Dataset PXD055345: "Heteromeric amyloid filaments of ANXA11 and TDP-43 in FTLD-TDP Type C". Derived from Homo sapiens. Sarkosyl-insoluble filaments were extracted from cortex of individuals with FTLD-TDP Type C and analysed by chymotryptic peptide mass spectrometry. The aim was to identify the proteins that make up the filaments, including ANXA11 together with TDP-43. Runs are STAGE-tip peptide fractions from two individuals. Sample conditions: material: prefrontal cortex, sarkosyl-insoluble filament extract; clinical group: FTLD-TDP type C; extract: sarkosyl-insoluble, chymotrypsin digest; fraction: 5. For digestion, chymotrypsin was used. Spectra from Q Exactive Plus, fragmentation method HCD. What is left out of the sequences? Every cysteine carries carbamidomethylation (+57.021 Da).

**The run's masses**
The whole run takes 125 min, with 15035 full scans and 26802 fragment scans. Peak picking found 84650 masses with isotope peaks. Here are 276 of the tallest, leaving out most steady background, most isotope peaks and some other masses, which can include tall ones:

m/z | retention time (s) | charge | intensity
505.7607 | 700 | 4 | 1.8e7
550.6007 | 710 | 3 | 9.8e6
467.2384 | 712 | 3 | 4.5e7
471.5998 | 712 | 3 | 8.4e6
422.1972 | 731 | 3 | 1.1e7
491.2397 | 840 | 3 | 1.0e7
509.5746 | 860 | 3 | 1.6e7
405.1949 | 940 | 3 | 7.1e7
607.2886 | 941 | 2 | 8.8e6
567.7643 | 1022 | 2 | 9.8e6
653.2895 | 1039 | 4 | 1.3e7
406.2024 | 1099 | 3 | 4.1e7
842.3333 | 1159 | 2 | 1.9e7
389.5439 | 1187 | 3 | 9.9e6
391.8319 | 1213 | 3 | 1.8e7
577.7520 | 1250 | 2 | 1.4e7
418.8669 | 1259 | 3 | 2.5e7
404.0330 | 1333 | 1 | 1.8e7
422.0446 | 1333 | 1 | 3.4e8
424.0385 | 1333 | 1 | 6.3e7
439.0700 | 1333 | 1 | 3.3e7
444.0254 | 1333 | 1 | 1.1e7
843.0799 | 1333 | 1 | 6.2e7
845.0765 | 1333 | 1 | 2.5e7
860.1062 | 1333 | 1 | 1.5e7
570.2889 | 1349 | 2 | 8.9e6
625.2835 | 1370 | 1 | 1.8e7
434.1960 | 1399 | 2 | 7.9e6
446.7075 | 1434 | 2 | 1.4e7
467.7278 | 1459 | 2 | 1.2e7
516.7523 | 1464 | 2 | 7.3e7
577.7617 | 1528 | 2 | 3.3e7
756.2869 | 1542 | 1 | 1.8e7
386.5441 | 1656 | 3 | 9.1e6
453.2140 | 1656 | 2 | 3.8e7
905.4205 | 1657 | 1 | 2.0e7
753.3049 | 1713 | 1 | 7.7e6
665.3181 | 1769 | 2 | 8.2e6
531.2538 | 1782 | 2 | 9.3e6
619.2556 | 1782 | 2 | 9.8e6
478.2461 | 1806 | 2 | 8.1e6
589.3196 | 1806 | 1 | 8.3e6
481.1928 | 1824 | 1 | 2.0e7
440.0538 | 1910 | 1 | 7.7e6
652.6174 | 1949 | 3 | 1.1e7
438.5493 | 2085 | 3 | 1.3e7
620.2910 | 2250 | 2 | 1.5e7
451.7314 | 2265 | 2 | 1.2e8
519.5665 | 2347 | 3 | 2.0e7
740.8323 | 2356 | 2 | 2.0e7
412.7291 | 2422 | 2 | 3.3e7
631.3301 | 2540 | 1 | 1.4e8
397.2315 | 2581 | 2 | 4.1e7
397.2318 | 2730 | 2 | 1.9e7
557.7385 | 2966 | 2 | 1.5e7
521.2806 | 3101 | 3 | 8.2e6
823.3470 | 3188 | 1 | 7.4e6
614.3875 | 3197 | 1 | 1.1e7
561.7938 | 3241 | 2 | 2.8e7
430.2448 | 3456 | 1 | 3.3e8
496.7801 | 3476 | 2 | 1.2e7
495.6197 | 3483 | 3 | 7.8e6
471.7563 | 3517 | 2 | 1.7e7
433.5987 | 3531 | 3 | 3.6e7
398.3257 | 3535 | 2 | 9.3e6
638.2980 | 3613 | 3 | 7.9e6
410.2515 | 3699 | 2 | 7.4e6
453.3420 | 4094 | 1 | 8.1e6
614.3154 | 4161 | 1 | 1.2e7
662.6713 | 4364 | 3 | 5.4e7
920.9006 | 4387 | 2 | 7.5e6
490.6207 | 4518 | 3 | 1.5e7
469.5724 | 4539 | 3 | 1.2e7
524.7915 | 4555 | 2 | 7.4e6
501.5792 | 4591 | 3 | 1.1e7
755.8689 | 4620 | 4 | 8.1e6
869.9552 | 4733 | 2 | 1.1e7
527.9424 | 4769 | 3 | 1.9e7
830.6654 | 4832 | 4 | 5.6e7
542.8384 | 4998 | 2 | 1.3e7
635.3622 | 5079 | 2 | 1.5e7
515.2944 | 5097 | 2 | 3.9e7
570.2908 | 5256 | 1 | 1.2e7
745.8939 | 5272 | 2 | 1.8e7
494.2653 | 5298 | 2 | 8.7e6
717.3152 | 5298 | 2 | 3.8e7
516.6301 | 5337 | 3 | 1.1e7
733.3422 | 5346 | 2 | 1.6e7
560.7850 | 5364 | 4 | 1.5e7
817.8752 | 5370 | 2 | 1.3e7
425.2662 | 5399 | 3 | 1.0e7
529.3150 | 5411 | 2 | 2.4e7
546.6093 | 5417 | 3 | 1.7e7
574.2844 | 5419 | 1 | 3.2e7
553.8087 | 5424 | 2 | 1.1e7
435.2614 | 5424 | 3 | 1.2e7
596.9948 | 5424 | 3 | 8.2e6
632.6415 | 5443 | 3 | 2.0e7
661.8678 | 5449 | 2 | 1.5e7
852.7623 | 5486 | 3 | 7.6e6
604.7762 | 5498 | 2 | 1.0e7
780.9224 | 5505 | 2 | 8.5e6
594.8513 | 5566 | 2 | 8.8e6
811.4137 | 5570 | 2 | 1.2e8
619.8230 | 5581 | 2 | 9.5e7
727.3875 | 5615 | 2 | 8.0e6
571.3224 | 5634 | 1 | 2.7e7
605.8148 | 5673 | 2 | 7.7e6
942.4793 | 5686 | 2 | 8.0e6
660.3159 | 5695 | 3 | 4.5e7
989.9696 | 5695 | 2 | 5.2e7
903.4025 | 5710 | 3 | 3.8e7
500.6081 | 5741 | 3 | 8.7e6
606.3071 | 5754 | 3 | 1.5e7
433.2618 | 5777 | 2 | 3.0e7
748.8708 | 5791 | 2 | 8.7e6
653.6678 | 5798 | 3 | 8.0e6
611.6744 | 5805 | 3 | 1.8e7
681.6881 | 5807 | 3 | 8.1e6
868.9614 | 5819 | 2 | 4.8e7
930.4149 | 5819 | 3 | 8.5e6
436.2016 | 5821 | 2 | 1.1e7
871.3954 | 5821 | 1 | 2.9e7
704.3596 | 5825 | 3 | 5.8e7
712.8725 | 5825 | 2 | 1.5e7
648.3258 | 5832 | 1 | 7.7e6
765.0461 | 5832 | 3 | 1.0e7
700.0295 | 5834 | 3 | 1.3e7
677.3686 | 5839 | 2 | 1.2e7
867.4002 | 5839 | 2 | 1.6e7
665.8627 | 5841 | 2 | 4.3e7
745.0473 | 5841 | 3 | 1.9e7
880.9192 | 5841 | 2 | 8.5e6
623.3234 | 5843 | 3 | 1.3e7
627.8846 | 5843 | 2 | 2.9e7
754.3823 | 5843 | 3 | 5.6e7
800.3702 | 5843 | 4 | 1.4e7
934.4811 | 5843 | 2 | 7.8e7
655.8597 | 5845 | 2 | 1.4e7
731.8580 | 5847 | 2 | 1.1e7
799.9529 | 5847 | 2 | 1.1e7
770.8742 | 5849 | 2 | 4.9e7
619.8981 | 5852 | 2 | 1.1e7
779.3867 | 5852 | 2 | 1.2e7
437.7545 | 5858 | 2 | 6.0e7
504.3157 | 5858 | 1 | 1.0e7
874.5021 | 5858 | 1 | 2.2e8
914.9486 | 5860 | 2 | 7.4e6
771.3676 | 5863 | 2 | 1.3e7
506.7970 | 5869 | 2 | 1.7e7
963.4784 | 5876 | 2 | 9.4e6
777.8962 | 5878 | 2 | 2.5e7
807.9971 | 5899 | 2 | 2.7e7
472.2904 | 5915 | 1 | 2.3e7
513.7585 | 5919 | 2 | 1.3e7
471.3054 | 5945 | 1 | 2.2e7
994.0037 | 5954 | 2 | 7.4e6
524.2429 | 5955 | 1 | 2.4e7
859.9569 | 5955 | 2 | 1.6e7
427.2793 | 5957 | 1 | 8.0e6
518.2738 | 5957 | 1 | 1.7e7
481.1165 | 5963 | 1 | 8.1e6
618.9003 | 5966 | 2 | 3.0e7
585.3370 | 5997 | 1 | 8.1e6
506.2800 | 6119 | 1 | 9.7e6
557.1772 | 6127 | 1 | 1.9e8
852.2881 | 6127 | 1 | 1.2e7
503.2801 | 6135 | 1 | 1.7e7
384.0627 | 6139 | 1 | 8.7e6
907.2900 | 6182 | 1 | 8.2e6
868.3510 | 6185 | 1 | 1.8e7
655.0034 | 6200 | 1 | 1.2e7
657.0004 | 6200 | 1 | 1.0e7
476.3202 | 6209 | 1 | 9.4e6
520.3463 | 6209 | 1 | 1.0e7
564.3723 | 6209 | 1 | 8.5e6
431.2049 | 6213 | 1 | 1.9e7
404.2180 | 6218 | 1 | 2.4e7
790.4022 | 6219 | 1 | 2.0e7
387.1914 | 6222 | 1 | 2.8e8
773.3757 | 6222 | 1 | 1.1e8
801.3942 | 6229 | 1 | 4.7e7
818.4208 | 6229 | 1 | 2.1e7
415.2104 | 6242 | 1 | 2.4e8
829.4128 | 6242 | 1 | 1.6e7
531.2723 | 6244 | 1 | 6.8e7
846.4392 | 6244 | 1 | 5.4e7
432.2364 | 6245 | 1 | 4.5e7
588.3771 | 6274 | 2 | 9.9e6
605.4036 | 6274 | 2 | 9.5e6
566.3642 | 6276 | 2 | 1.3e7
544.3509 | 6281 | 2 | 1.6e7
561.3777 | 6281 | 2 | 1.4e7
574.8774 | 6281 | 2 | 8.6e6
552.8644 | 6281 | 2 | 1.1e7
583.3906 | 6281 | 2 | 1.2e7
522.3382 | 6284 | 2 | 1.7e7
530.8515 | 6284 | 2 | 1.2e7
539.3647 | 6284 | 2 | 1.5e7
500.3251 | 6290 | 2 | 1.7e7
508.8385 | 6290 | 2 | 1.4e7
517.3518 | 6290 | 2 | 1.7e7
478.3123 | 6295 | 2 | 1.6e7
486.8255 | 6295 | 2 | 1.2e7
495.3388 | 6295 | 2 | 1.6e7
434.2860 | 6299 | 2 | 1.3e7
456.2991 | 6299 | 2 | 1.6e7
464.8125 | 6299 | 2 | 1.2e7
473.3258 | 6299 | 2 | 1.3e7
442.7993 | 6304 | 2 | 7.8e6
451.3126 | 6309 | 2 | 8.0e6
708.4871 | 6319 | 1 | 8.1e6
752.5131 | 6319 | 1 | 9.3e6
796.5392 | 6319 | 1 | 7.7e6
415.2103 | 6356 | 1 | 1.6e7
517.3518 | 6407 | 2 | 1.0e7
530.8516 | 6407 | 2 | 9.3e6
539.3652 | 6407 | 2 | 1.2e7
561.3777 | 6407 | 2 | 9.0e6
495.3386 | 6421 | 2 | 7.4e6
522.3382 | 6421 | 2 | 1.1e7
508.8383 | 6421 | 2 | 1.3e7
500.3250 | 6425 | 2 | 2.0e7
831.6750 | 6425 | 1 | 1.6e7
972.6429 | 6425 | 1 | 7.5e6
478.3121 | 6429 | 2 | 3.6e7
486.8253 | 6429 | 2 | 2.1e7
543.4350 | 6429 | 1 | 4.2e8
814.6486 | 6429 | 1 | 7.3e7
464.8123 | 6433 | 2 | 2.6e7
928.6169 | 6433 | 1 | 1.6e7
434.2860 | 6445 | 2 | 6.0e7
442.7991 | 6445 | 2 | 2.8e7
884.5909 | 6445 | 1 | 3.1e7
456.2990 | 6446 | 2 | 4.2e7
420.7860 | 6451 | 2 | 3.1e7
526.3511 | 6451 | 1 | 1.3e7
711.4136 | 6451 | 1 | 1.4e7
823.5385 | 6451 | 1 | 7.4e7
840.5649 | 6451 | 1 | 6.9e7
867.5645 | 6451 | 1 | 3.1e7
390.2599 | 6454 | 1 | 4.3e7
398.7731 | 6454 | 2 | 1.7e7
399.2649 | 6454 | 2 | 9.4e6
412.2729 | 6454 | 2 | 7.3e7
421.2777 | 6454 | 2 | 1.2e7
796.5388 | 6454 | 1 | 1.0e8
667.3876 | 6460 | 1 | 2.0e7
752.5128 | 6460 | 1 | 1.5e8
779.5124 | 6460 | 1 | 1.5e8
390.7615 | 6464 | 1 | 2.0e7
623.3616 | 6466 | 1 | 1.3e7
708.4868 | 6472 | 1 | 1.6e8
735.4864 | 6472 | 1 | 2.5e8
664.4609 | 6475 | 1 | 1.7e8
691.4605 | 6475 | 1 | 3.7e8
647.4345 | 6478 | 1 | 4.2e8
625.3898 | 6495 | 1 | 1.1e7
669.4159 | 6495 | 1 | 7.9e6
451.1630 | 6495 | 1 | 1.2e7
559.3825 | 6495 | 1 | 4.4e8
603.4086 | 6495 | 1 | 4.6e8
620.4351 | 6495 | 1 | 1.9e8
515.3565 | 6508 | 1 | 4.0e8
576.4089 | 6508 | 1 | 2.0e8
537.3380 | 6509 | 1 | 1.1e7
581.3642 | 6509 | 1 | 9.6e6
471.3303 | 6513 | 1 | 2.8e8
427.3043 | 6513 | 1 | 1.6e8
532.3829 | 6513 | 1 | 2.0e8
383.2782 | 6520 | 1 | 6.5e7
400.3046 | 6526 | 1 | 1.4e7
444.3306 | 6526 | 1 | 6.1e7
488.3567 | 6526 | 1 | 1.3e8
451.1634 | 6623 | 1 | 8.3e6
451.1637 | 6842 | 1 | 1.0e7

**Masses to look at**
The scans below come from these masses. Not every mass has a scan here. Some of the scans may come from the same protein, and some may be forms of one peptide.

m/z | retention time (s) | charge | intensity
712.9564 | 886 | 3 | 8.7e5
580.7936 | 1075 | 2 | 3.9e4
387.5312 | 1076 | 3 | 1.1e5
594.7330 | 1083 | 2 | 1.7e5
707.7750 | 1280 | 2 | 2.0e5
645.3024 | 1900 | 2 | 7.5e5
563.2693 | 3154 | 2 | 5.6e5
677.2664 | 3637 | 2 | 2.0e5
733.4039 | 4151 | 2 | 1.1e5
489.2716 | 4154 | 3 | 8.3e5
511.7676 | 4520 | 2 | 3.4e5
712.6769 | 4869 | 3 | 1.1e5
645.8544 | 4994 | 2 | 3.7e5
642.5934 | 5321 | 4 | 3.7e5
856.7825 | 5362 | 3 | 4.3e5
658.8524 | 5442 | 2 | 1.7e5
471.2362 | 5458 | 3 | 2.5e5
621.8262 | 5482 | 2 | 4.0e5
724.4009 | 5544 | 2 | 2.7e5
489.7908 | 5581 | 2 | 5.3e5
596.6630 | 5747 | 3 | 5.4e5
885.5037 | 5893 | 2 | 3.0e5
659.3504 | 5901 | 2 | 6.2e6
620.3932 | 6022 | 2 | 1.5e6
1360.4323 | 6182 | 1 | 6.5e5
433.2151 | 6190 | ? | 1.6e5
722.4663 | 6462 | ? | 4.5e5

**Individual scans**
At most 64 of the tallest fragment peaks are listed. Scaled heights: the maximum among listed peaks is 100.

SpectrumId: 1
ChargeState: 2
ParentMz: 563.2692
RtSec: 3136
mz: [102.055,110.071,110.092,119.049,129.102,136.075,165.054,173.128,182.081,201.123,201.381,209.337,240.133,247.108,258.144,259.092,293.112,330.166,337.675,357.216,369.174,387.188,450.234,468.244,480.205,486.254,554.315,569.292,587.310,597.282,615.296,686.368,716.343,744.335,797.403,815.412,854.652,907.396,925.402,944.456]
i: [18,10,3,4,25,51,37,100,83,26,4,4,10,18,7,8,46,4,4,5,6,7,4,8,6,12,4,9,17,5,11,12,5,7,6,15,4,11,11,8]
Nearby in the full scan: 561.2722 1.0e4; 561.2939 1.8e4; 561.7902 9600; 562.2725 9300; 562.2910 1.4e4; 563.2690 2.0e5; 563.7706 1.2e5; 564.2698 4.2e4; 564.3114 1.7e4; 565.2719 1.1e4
Ranking:
  SIEKEVEEY	strong
  SLEKEVEEY	very weak
Mass alone cannot separate the I and L versions.
Annotation (top candidate): y1 at 182.081, b2 at 201.123, b3 at 330.166, b6 at 686.368, b7 at 815.412, b8 at 944.456, y2-H2O at 293.112, y7-H2O at 907.396, b5-H2O at 569.292, b7-H2O at 797.403, a2 at 173.128, EK-H2O internal at 240.133, EK internal at 258.144, EE internal at 259.092, EKE-H2O internal at 369.174, EKE internal at 387.188, EKEV internal at 486.254, imm E at 102.055, imm Y at 136.075

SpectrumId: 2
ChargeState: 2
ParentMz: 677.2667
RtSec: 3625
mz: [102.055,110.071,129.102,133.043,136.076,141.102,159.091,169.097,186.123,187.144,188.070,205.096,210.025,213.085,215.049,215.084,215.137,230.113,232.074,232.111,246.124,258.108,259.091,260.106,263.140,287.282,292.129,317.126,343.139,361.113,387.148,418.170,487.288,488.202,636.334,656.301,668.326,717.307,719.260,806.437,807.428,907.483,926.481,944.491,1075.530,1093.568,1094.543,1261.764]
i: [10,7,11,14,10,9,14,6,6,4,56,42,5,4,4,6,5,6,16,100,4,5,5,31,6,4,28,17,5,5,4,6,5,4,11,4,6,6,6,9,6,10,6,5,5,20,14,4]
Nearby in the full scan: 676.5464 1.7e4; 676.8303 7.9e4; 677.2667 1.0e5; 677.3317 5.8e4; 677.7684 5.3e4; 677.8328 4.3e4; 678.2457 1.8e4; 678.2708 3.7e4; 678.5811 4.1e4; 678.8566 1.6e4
Ranking:
  ACETQEEVDSW	strong
Annotation: y1 at 205.096, y2 at 292.129, b2 at 232.074, b3 at 361.113, b6 at 719.260, imm E at 102.055, imm C(cam) at 133.043, imm W at 159.091

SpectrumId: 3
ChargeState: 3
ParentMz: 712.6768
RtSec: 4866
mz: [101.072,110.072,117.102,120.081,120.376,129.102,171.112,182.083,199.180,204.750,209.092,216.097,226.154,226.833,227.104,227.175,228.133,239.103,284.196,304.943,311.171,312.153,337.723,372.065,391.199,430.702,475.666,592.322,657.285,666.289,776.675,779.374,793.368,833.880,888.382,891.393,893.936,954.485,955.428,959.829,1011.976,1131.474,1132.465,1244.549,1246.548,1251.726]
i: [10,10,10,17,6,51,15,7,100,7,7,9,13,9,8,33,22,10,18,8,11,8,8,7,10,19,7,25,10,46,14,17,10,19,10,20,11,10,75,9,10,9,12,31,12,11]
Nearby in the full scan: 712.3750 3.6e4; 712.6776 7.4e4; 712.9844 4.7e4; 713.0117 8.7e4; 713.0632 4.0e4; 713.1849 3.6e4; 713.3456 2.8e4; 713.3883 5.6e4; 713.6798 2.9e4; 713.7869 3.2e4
Ranking:
  LLGADGGCITRQDLPKDCF	strong
Annotation: y5 at 666.289, y6 at 779.374, y14^2 at 833.880, y15^2 at 891.393, y17^2 at 955.428, y18^2 at 1011.976, b2 at 227.175, b3 at 284.196, a2 at 199.180, LG internal at 171.112, PK internal at 226.154, imm Q at 101.072, imm F at 120.081

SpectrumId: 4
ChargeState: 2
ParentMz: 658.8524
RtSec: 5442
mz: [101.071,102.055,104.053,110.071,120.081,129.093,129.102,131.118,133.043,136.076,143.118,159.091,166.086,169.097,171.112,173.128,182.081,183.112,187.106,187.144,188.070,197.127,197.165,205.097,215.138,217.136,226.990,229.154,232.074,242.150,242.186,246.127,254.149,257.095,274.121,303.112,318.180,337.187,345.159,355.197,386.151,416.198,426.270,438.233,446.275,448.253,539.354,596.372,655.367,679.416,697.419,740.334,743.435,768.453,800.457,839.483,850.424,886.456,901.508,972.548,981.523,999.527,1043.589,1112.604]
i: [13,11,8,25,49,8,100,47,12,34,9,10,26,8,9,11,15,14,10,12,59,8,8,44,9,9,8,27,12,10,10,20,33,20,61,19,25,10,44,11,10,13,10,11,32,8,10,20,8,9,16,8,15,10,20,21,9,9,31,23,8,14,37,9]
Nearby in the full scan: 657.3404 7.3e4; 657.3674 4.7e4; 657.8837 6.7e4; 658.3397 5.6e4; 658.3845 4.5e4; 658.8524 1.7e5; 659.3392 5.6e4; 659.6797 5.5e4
Ranking:
  LCAATGPSIKIW	very strong
Annotation: y1 at 205.097, y2 at 318.180, y3 at 446.275, y6 at 743.435, y7 at 800.457, y8 at 901.508, y9 at 972.548, y10 at 1043.589, b2 at 274.121, b3 at 345.159, b4 at 416.198, b10 at 999.527, b11 at 1112.604, b8-H2O at 740.334, b10-H2O at 981.523, a2 at 246.127, CAA internal at 303.112, GPSI internal at 355.197, PSIK internal at 426.270, PSIKI internal at 539.354, imm C(cam) at 133.043, imm W at 159.091

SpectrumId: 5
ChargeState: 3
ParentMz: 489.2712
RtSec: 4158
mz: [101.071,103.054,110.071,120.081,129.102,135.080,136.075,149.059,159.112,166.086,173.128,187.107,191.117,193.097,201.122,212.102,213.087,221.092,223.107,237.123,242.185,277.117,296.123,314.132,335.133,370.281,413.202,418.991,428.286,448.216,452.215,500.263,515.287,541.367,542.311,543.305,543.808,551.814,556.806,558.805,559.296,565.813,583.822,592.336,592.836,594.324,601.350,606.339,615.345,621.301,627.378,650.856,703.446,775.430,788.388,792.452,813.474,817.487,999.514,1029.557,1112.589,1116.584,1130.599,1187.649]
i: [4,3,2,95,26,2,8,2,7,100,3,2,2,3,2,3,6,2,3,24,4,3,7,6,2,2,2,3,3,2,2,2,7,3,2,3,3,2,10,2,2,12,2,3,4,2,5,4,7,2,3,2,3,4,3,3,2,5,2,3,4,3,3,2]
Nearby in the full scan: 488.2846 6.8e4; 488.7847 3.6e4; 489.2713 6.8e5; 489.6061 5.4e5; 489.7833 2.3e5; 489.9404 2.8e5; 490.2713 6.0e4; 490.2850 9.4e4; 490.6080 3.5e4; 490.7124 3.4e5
Ranking:
  IKKIGYNPDTVAF	very strong
Annotation: y1 at 166.086, y2 at 237.123, b2 at 242.185, b3 at 370.281, b6 at 703.446, b7 at 817.487, b9 at 1029.557, b9^2 at 515.287, b10 at 1130.599, b10^2 at 565.813, b11^2 at 615.345, b12^2 at 650.856, b10-H2O at 1112.589, b10-H2O^2 at 556.806, b11-H2O^2 at 606.339, TV-CO internal at 173.128, GY-CO internal at 193.097, TV internal at 201.122, NP internal at 212.102, PD internal at 213.087, GY internal at 221.092, PDT-H2O internal at 296.123, PDT internal at 314.132, GYN internal at 335.133, PDTV internal at 413.202, IGYN internal at 448.216, imm F at 120.081, imm Y at 136.075

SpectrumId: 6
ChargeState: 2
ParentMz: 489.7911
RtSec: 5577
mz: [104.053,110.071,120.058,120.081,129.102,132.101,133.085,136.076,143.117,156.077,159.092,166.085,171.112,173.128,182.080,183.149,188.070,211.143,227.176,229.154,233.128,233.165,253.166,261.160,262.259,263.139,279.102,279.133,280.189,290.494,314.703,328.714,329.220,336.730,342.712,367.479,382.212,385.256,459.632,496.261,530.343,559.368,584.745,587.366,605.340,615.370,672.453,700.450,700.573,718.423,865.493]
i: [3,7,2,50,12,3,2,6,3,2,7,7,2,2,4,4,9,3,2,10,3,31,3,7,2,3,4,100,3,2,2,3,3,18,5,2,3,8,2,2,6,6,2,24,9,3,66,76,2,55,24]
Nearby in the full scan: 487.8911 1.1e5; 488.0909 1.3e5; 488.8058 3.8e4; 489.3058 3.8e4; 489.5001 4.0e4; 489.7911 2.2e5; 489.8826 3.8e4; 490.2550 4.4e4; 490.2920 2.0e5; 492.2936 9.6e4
Ranking:
  LFLRGLPY	very strong
Annotation: y1 at 182.080, y2 at 279.133, y5 at 605.340, y6 at 718.423, y7 at 865.493, b2 at 261.160, b4 at 530.343, b5 at 587.366, b6 at 700.450, a2 at 233.165, a5 at 559.368, a6 at 672.453, GL-CO internal at 143.117, GL internal at 171.112, LP-CO internal at 183.149, LP internal at 211.143, imm F at 120.081, imm Y at 136.076

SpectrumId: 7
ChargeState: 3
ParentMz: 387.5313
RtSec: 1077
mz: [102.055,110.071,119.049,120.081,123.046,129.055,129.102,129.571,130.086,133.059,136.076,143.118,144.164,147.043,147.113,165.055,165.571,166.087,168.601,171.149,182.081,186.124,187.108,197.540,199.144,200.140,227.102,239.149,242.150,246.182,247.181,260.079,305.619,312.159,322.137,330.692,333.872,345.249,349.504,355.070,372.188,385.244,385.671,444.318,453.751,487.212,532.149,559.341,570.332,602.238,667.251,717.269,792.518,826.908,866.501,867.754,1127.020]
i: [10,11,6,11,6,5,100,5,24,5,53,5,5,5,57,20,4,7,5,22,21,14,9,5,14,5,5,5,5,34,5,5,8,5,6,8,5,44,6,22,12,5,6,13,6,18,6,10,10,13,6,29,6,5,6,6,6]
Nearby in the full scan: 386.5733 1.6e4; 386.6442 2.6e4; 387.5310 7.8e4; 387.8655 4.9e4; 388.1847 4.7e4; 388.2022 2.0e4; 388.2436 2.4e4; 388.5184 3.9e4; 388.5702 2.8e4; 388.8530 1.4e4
Ranking:
  GKADDDDVVVK	very strong
Annotation: y1 at 147.113, y2 at 246.182, y3 at 345.249, y4 at 444.318, y5 at 559.341, b2 at 186.124, b4 at 372.188, b5 at 487.212, b6 at 602.238, b7 at 717.269, y1-H2O at 129.102, y1-NH3 at 130.086, b3-H2O at 239.149, b3-H2O^2 at 120.081

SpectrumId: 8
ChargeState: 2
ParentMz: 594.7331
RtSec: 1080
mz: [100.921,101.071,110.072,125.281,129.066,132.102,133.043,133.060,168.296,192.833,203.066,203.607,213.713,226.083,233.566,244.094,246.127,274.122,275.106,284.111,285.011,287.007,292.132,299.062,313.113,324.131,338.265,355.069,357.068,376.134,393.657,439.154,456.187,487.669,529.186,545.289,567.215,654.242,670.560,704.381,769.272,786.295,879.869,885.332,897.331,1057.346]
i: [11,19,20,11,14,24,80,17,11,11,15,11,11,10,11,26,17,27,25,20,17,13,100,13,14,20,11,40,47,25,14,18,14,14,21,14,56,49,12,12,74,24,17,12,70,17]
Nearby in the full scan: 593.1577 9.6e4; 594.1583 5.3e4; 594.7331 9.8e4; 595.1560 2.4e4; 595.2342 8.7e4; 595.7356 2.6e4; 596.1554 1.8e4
Ranking:
  HGEDQSDQCL	very strong
Annotation: y1 at 132.102, y2 at 292.132, b3 at 324.131, b4 at 439.154, b5 at 567.215, b5^2 at 284.111, b6 at 654.242, b7 at 769.272, b8 at 897.331, b9^2 at 529.186, y2-H2O at 274.122, b5-H2O^2 at 275.106, b7-H2O^2 at 376.134, SD internal at 203.066, DQ internal at 244.094, imm Q at 101.071, imm H at 110.072, imm C(cam) at 133.043

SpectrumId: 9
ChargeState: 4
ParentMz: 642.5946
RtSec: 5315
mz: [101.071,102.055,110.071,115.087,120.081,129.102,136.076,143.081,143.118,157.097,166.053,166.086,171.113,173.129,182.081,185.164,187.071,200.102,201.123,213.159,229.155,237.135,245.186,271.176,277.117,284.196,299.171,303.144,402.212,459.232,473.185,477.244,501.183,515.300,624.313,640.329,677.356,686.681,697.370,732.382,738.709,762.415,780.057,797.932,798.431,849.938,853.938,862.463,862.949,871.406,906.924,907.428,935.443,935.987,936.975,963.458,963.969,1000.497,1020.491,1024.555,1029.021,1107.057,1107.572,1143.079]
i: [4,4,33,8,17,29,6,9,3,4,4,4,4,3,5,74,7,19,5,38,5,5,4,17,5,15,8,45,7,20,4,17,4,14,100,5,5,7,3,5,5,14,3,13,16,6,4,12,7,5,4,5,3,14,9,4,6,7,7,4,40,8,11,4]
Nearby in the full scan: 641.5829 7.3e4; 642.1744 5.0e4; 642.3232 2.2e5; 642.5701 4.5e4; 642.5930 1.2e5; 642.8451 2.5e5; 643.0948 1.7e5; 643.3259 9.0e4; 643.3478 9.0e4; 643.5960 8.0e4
Ranking:
  IVAAGVGEFEAGISKNGQTREHALL	very strong
Annotation: y2 at 245.186, y9 at 1024.555, y12^2 at 677.356, y14^2 at 762.415, y15^2 at 797.932, y16^2 at 862.463, y17^2 at 935.987, y18^2 at 1000.497, y19^2 at 1029.021, y21^2 at 1107.057, b2 at 213.159, b3 at 284.196, y16-NH3^2 at 853.938, y19-NH3^2 at 1020.491, a2 at 185.164, AAG internal at 200.102, VAAG internal at 299.171, imm Q at 101.071, imm E at 102.055, imm H at 110.071, imm F at 120.081, y15^2 M+1 at 798.431

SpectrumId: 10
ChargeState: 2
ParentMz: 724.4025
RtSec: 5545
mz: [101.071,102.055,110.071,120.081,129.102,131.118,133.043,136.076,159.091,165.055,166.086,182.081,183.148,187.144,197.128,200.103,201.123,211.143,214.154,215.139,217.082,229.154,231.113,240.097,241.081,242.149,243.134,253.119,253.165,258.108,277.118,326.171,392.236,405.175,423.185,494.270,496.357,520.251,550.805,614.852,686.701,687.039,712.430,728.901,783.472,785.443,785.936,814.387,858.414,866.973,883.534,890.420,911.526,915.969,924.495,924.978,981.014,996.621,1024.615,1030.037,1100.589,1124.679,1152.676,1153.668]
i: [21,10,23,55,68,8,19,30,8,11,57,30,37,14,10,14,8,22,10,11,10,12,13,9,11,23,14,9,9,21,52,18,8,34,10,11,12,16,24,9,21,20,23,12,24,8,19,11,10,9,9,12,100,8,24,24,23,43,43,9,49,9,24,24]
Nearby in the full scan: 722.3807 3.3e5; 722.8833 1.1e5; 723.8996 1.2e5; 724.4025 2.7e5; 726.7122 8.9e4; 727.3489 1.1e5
Ranking:
  LRLISEAQIQEF picked at isotope +1	very strong
Annotation: y1 at 166.086, y3 at 423.185, b4 at 496.357, b6 at 712.430, b7 at 783.472, b7^2 at 392.236, b8 at 911.526, b9 at 1024.615, b10 at 1152.676, y2-H2O at 277.118, y3-H2O at 405.175, b2-NH3 at 253.165, a8 at 883.534, a9 at 996.621, a10 at 1124.679, imm Q at 101.071, imm E at 102.055, imm F at 120.081

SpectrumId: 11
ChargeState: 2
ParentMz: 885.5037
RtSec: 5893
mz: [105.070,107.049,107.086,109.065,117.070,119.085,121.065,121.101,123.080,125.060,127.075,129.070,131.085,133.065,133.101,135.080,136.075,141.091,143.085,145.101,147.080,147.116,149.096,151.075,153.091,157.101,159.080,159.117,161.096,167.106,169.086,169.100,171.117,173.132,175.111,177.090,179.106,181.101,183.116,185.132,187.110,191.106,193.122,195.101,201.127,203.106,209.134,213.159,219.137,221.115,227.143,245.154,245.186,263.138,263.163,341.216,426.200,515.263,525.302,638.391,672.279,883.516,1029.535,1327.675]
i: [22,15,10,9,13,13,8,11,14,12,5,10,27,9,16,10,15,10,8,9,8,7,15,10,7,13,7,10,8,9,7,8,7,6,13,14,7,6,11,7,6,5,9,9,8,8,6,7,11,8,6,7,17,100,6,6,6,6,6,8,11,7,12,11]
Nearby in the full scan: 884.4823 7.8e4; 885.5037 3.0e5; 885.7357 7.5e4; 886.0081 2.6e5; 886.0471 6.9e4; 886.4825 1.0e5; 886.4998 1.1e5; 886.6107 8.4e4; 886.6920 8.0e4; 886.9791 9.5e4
Ranking:
  LLNTTIAGVEEADVVLL	strong
Annotation: y2 at 245.186, b3 at 341.216, b9 at 883.516, b13 at 1327.675, b5-H2O at 525.302, b6-H2O at 638.391

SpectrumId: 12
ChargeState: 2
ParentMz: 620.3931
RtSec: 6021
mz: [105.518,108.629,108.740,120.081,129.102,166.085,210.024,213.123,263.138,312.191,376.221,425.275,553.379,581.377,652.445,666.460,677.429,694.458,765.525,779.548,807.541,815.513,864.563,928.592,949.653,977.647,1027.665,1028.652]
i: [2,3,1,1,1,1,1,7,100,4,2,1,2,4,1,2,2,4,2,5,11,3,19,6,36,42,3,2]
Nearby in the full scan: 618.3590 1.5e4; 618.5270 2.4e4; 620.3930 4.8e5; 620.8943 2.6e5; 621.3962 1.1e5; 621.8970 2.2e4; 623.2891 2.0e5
Ranking:
  [Acetyl]-AVVIRLLGLPF	very strong
Annotation: y1 at 166.085, y2 at 263.138, y3 at 376.221, y7 at 815.513, y8 at 928.592, y9 at 1027.665, b2 at 213.123, b3 at 312.191, b4 at 425.275, b5 at 581.377, b6 at 694.458, b7 at 807.541, b8 at 864.563, b9 at 977.647, b6-NH3 at 677.429, a5 at 553.379, a6 at 666.460, a7 at 779.548, a9 at 949.653, imm F at 120.081

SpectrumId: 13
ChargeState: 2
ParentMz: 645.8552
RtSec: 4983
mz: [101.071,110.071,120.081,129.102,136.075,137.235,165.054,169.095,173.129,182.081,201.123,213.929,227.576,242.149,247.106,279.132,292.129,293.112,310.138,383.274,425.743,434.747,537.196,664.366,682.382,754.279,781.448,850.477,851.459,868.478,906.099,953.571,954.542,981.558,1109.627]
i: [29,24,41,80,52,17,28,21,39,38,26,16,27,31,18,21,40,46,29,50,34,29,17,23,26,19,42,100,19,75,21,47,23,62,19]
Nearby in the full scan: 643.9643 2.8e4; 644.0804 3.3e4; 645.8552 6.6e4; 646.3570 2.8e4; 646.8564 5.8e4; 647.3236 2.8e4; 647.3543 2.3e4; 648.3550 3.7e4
Ranking:
  RIIPDSVSIQY	very strong
Annotation: y1 at 182.081, y2 at 310.138, b3 at 383.274, b6 at 682.382, b7 at 781.448, b8 at 868.478, b8^2 at 434.747, b9 at 981.558, b10 at 1109.627, y2-H2O at 292.129, y2-NH3 at 293.112, b6-H2O at 664.366, b8-H2O at 850.477, b8-NH3 at 851.459, b8-H2O^2 at 425.743, a9 at 953.571, SI-CO internal at 173.129, SI internal at 201.123, IQ internal at 242.149, imm Q at 101.071, imm Y at 136.075

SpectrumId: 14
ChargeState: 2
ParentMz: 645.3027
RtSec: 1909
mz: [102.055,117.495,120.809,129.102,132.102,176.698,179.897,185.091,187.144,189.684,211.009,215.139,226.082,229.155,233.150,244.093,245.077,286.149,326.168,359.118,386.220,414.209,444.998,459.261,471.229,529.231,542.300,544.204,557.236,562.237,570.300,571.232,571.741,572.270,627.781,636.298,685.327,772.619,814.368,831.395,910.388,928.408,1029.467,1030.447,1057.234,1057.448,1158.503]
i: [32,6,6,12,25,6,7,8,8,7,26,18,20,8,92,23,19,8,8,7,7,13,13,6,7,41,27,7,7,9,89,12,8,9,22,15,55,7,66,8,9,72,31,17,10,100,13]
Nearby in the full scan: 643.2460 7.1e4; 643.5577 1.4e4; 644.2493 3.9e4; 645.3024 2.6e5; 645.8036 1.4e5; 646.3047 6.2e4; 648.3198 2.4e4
Ranking:
  REQGVDENETL	very strong
Annotation: y1 at 132.102, y2 at 233.150, b2 at 286.149, b3 at 414.209, b4 at 471.229, b5 at 570.300, b6 at 685.327, b7 at 814.368, b8 at 928.408, b9 at 1057.448, b9^2 at 529.231, b10 at 1158.503, y2-H2O at 215.139, a5 at 542.300, parent-H2O^2 at 636.298, EN-H2O internal at 226.082, EN internal at 244.093, DE internal at 245.077, DEN internal at 359.118, imm E at 102.055

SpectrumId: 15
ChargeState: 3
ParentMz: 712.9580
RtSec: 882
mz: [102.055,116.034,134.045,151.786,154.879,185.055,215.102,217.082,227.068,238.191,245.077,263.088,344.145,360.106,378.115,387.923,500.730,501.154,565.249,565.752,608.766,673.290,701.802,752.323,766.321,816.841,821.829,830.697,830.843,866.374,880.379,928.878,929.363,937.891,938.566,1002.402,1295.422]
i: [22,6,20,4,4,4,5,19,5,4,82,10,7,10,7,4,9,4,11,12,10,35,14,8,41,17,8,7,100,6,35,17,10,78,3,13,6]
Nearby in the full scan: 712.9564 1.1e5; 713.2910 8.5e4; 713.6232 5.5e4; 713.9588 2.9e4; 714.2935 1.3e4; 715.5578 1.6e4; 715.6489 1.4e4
Ranking:
  ERRGGGSGGGEESEGEEVDED	very strong
Annotation: y1 at 134.045, y2 at 263.088, y3 at 378.115, b11^2 at 500.730, b12^2 at 565.249, b13^2 at 608.766, b14^2 at 673.290, b15^2 at 701.802, b16^2 at 766.321, b17^2 at 830.843, b18^2 at 880.379, b19^2 at 937.891, b20^2 at 1002.402, y1-H2O at 116.034, y2-H2O at 245.077, y3-H2O at 360.106, b17-H2O^2 at 821.829, b19-H2O^2 at 928.878, a1 at 102.055, VD internal at 215.102, ES internal at 217.082, EVD internal at 344.145, b12^2 M+1 at 565.752

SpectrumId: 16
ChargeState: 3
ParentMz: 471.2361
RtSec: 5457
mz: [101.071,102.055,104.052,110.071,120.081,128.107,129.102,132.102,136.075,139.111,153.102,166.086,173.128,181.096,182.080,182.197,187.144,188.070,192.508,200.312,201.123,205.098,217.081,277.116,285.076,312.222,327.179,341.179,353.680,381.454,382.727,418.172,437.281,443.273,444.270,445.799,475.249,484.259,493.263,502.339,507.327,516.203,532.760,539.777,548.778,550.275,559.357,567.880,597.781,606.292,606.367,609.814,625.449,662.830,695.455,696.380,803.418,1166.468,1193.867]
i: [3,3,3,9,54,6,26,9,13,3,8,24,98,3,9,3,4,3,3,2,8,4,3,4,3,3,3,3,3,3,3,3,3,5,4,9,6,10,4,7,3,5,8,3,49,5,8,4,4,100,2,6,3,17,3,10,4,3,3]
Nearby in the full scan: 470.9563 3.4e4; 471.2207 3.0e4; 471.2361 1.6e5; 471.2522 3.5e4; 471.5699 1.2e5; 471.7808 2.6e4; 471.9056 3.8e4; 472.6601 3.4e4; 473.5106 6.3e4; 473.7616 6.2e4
Ranking:
  SIDERDLRNFF	very strong
Annotation: y1 at 166.086, y5 at 696.380, y7^2 at 484.259, y8^2 at 548.778, y9^2 at 606.292, y10^2 at 662.830, b2 at 201.123, b9^2 at 550.275, y7-H2O^2 at 475.249, y8-H2O^2 at 539.777, y9-NH3^2 at 597.781, a2 at 173.128, DERD internal at 516.203, imm E at 102.055, imm F at 120.081

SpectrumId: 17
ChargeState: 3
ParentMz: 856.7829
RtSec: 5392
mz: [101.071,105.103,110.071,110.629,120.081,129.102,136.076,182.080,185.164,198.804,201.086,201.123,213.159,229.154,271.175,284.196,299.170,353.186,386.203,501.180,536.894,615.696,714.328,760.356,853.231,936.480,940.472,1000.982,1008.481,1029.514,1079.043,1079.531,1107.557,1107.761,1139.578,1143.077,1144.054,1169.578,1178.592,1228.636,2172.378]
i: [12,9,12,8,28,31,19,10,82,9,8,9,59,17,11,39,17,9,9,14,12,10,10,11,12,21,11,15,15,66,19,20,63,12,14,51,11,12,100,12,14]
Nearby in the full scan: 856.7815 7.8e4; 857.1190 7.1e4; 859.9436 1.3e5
Compared with scan 9, this peptide measures about 0.98 Da heavier. Shared peaks include scan 9's b2 and b3. Shifted by that mass, divided by the ion's charge: that scan's y17^2 to 936.480, y19^2 to 1029.514, y21^2 to 1107.557.
Ranking:
  IVAAGVGEFEAGISKN[Deamidated]GQTREHALL	moderate
  IVAAGVGEFEAGISKNGQ[Deamidated]TREHALL	very weak
Too few site-determining ions to place the modification firmly.
Annotation (top candidate): y10 at 1139.578, y17^2 at 936.480, y19^2 at 1029.514, y20^2 at 1079.043, y21^2 at 1107.557, y22^2 at 1143.077, y23^2 at 1178.592, b2 at 213.159, b3 at 284.196, y23-H2O^2 at 1169.578, a2 at 185.164, EA internal at 201.086, IS internal at 201.123, VAAG internal at 299.170, imm Q at 101.071, imm H at 110.071, imm F at 120.081

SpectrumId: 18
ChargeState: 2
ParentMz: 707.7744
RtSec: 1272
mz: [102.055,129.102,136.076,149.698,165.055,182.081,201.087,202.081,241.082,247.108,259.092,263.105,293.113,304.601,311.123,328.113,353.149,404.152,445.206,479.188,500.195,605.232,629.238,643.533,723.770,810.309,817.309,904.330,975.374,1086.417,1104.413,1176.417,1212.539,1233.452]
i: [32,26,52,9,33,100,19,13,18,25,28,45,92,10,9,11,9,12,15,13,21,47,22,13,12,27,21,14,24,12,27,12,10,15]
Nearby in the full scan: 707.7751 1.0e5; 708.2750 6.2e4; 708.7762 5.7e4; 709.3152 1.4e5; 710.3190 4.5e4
Ranking:
  SNKDCPDSAEEY	very strong
Annotation: y1 at 182.081, y2 at 311.123, y7 at 810.309, b2 at 202.081, b4 at 445.206, b5 at 605.232, b7 at 817.309, b8 at 904.330, b9 at 975.374, b10 at 1104.413, b11 at 1233.452, y2-H2O at 293.113, b9-H2O^2 at 479.188, b10-H2O at 1086.417, AE internal at 201.087, EE-H2O internal at 241.082, EE internal at 259.092, PDSAE internal at 500.195, PDSAEE internal at 629.238, imm E at 102.055, imm Y at 136.076

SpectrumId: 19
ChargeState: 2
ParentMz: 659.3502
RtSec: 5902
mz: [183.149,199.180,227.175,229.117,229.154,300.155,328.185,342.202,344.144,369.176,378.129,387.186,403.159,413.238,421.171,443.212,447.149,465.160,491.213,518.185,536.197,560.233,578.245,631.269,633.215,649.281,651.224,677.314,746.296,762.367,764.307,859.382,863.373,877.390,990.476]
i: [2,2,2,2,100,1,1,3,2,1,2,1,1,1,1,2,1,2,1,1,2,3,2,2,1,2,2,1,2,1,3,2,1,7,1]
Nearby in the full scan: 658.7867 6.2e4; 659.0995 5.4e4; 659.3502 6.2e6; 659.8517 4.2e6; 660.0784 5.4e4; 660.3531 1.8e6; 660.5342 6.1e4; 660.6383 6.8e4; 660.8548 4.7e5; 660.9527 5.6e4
Ranking:
  ILDASFDDLVPL	strong
Annotation: y2 at 229.154, b2 at 227.175, b3 at 342.202, b4 at 413.238, b7 at 762.367, b8 at 877.390, b9 at 990.476, b8-H2O at 859.382, a2 at 199.180, LD internal at 229.117, LDA internal at 300.155, DLV internal at 328.185, DDL internal at 344.144, FDD internal at 378.129, LDAS internal at 387.186, DASF internal at 421.171, DDLV internal at 443.212, SFDD internal at 465.160, FDDL internal at 491.213

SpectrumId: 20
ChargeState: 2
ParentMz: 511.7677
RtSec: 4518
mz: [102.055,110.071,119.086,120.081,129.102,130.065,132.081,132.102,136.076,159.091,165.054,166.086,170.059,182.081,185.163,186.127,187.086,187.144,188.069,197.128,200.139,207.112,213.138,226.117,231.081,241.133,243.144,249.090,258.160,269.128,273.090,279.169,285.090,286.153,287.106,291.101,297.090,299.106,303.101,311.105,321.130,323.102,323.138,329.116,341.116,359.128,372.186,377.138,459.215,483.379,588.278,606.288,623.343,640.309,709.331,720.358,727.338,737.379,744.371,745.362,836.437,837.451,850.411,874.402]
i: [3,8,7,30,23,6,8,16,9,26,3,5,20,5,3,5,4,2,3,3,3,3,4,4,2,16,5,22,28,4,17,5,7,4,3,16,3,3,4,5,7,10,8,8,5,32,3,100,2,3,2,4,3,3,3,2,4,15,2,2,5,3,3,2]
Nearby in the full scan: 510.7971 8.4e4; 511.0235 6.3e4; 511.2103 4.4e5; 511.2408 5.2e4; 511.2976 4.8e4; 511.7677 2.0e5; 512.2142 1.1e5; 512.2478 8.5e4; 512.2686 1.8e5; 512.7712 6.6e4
Ranking:
  WVNKESFL	strong
Annotation: y1 at 132.102, y2 at 279.169, y5 at 623.343, y6 at 737.379, y7 at 836.437, b2 at 286.153, b6 at 744.371, y6-NH3 at 720.358, b5-NH3 at 640.309, b6-NH3 at 727.338, b7-NH3 at 874.402, a2 at 258.160, NKE internal at 372.186, NKES internal at 459.215, imm E at 102.055, imm F at 120.081, imm W at 159.091

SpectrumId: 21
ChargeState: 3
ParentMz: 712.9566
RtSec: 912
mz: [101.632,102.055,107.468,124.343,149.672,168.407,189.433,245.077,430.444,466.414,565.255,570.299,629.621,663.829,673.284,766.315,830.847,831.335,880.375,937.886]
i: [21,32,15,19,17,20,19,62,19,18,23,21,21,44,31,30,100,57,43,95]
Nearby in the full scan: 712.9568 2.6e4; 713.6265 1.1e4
The same precursor as scan 15. Shared peaks include scan 15's b12^2, b14^2, b16^2, b17^2, b18^2 and b19^2.
Ranking:
  ERRGGGSGGGEESEGEEVDED	strong
Annotation: b12^2 at 565.255, b14^2 at 673.284, b16^2 at 766.315, b17^2 at 830.847, b18^2 at 880.375, b19^2 at 937.886, y2-H2O at 245.077, a1 at 102.055

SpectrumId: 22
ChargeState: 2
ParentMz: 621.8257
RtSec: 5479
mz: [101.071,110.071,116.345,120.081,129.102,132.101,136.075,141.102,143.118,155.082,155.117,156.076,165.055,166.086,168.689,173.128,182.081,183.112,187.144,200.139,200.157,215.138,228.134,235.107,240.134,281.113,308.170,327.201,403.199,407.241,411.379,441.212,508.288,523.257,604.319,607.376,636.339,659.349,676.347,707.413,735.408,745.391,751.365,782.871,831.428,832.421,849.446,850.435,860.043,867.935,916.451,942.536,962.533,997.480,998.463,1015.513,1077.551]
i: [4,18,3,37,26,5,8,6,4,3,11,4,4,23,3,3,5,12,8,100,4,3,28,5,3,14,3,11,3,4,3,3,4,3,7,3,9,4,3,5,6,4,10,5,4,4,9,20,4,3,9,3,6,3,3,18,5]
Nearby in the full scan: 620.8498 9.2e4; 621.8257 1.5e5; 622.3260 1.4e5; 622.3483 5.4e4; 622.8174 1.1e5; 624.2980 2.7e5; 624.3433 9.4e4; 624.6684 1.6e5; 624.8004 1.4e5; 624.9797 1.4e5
Ranking:
  NIVGLHTNIDF	very strong
Annotation: y1 at 166.086, y2 at 281.113, y8 at 916.451, y9 at 1015.513, b2 at 228.134, b3 at 327.201, b7 at 735.408, b8 at 849.446, b9 at 962.533, b10 at 1077.551, b8-H2O at 831.428, b8-NH3 at 832.421, a2 at 200.139, a7 at 707.413, GLH internal at 308.170, VGLH internal at 407.241, imm H at 110.071, imm F at 120.081

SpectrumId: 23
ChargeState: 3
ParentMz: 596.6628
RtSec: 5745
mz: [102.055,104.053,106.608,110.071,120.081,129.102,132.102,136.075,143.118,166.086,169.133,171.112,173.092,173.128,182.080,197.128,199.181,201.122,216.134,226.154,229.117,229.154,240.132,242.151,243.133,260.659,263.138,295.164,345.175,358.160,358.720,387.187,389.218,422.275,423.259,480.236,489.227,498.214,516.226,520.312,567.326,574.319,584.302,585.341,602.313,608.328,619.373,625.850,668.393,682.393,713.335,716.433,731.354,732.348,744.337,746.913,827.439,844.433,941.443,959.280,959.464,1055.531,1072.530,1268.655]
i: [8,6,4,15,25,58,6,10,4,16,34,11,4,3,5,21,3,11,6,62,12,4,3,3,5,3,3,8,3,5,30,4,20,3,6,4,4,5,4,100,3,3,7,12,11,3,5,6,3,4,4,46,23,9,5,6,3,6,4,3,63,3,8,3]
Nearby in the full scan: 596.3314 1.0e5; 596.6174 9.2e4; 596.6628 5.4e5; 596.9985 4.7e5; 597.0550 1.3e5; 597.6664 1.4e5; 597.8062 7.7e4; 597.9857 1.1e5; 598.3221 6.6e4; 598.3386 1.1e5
Ranking:
  SKEGSIEIDIPVPKYL	very strong
Annotation: y1 at 132.102, y2 at 295.164, y3 at 423.259, y4 at 520.312, y4^2 at 260.659, y5 at 619.373, y6 at 716.433, y6^2 at 358.720, b2 at 216.134, b3 at 345.175, b3^2 at 173.092, b5 at 489.227, b6 at 602.313, b7 at 731.354, b8 at 844.433, b9 at 959.464, b9^2 at 480.236, b12 at 1268.655, b6-H2O at 584.302, b7-H2O at 713.335, b9-H2O at 941.443, b10-NH3 at 1055.531, a6 at 574.319, PV-CO internal at 169.133, SI-CO internal at 173.128, PV internal at 197.128, SI internal at 201.122, PK internal at 226.154, ID internal at 229.117, IE internal at 243.133, EID internal at 358.160, EGSI internal at 387.187, PKY internal at 389.218, PVPK internal at 422.275, PVPKY internal at 585.341, imm E at 102.055, imm Y at 136.075

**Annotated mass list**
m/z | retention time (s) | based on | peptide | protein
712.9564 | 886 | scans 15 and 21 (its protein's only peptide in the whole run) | ERRGGGSGGGEESEGEEVDED | PURB (rests on one peptide)
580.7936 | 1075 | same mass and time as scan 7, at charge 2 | GKADDDDVVVK | TLN2
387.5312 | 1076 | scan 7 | GKADDDDVVVK | TLN2
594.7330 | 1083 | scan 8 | HGEDQSDQCL | MCCC1
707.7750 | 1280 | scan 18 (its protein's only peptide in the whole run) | SNKDCPDSAEEY | CYFIP1 (rests on one peptide)
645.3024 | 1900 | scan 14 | REQGVDENETL | TLN2
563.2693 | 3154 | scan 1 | SIEKEVEEY | DNM1 (or a close relative)
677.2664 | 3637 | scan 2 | ACETQEEVDSW | DNM1
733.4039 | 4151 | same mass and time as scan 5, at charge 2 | IKKIGYNPDTVAF | EEF1A1 (or a close relative)
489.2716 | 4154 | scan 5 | IKKIGYNPDTVAF | EEF1A1 (or a close relative)
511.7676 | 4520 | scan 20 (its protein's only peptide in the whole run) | WVNKESFL | CNRIP1 (rests on one peptide)
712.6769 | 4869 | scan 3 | LLGADGGCITRQDLPKDCF | NDUFS1
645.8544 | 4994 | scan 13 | RIIPDSVSIQY | RBM12B
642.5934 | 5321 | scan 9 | IVAAGVGEFEAGISKNGQTREHALL | EEF1A1 (or a close relative)
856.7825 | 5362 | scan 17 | IVAAGVGEFEAGISKN[Deamidated]GQTREHALL (uncertain) | EEF1A1 (or a close relative), if the peptide is right
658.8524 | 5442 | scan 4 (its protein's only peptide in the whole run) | LCAATGPSIKIW | RACK1 (rests on one peptide)
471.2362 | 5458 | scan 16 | SIDERDLRNFF | RBM12B
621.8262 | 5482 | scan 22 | NIVGLHTNIDF | MCCC1
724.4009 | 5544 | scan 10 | LRLISEAQIQEF picked at isotope +1 | RBM12B
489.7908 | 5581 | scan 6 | LFLRGLPY | RBM12B
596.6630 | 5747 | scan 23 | SKEGSIEIDIPVPKYL | MCCC1
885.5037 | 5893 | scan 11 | LLNTTIAGVEEADVVLL | NDUFS1
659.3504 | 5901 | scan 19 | ILDASFDDLVPL | -
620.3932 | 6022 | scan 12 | [Acetyl]-AVVIRLLGLPF | RBM12B
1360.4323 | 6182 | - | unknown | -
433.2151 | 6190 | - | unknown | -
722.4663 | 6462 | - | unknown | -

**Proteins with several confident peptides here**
- Scans 1 and 2: 2 peptides of Dynamin-1 (DNM1, Q05193). These scans cover residues 306-314 and 606-616 of its 864 residues. 1 of the peptides could also come from a close relative.
- Scans 3 and 11: 2 peptides of NADH-ubiquinone oxidoreductase 75 kDa subunit, mitochondrial (NDUFS1, P28331). These scans cover residues 386-402 and 547-565 of its 727 residues.
- Scans 5 and 9: 2 peptides of Elongation factor 1-alpha 1 (EEF1A1, P68104). These scans cover residues 115-139 and 178-190 of its 462 residues. Each could also come from a close relative. Scan 17 may belong here too.
- Scans 6, 10, 12, 13 and 16: 5 peptides of RNA-binding protein 12B (RBM12B, Q8IXT5). These scans cover residues 2-12, 157-164, 294-304, 472-483 and 949-959 of its 1001 residues.
- Scans 7 and 14: 2 peptides of Talin-2 (TLN2, Q9Y4G6). These scans cover residues 183-193 and 2481-2491 of its 2542 residues.
- Scans 8, 22 and 23: 3 peptides of Methylcrotonoyl-CoA carboxylase subunit alpha, mitochondrial (MCCC1, Q96RQ3). These scans cover residues 182-191, 459-469 and 622-637 of its 725 residues.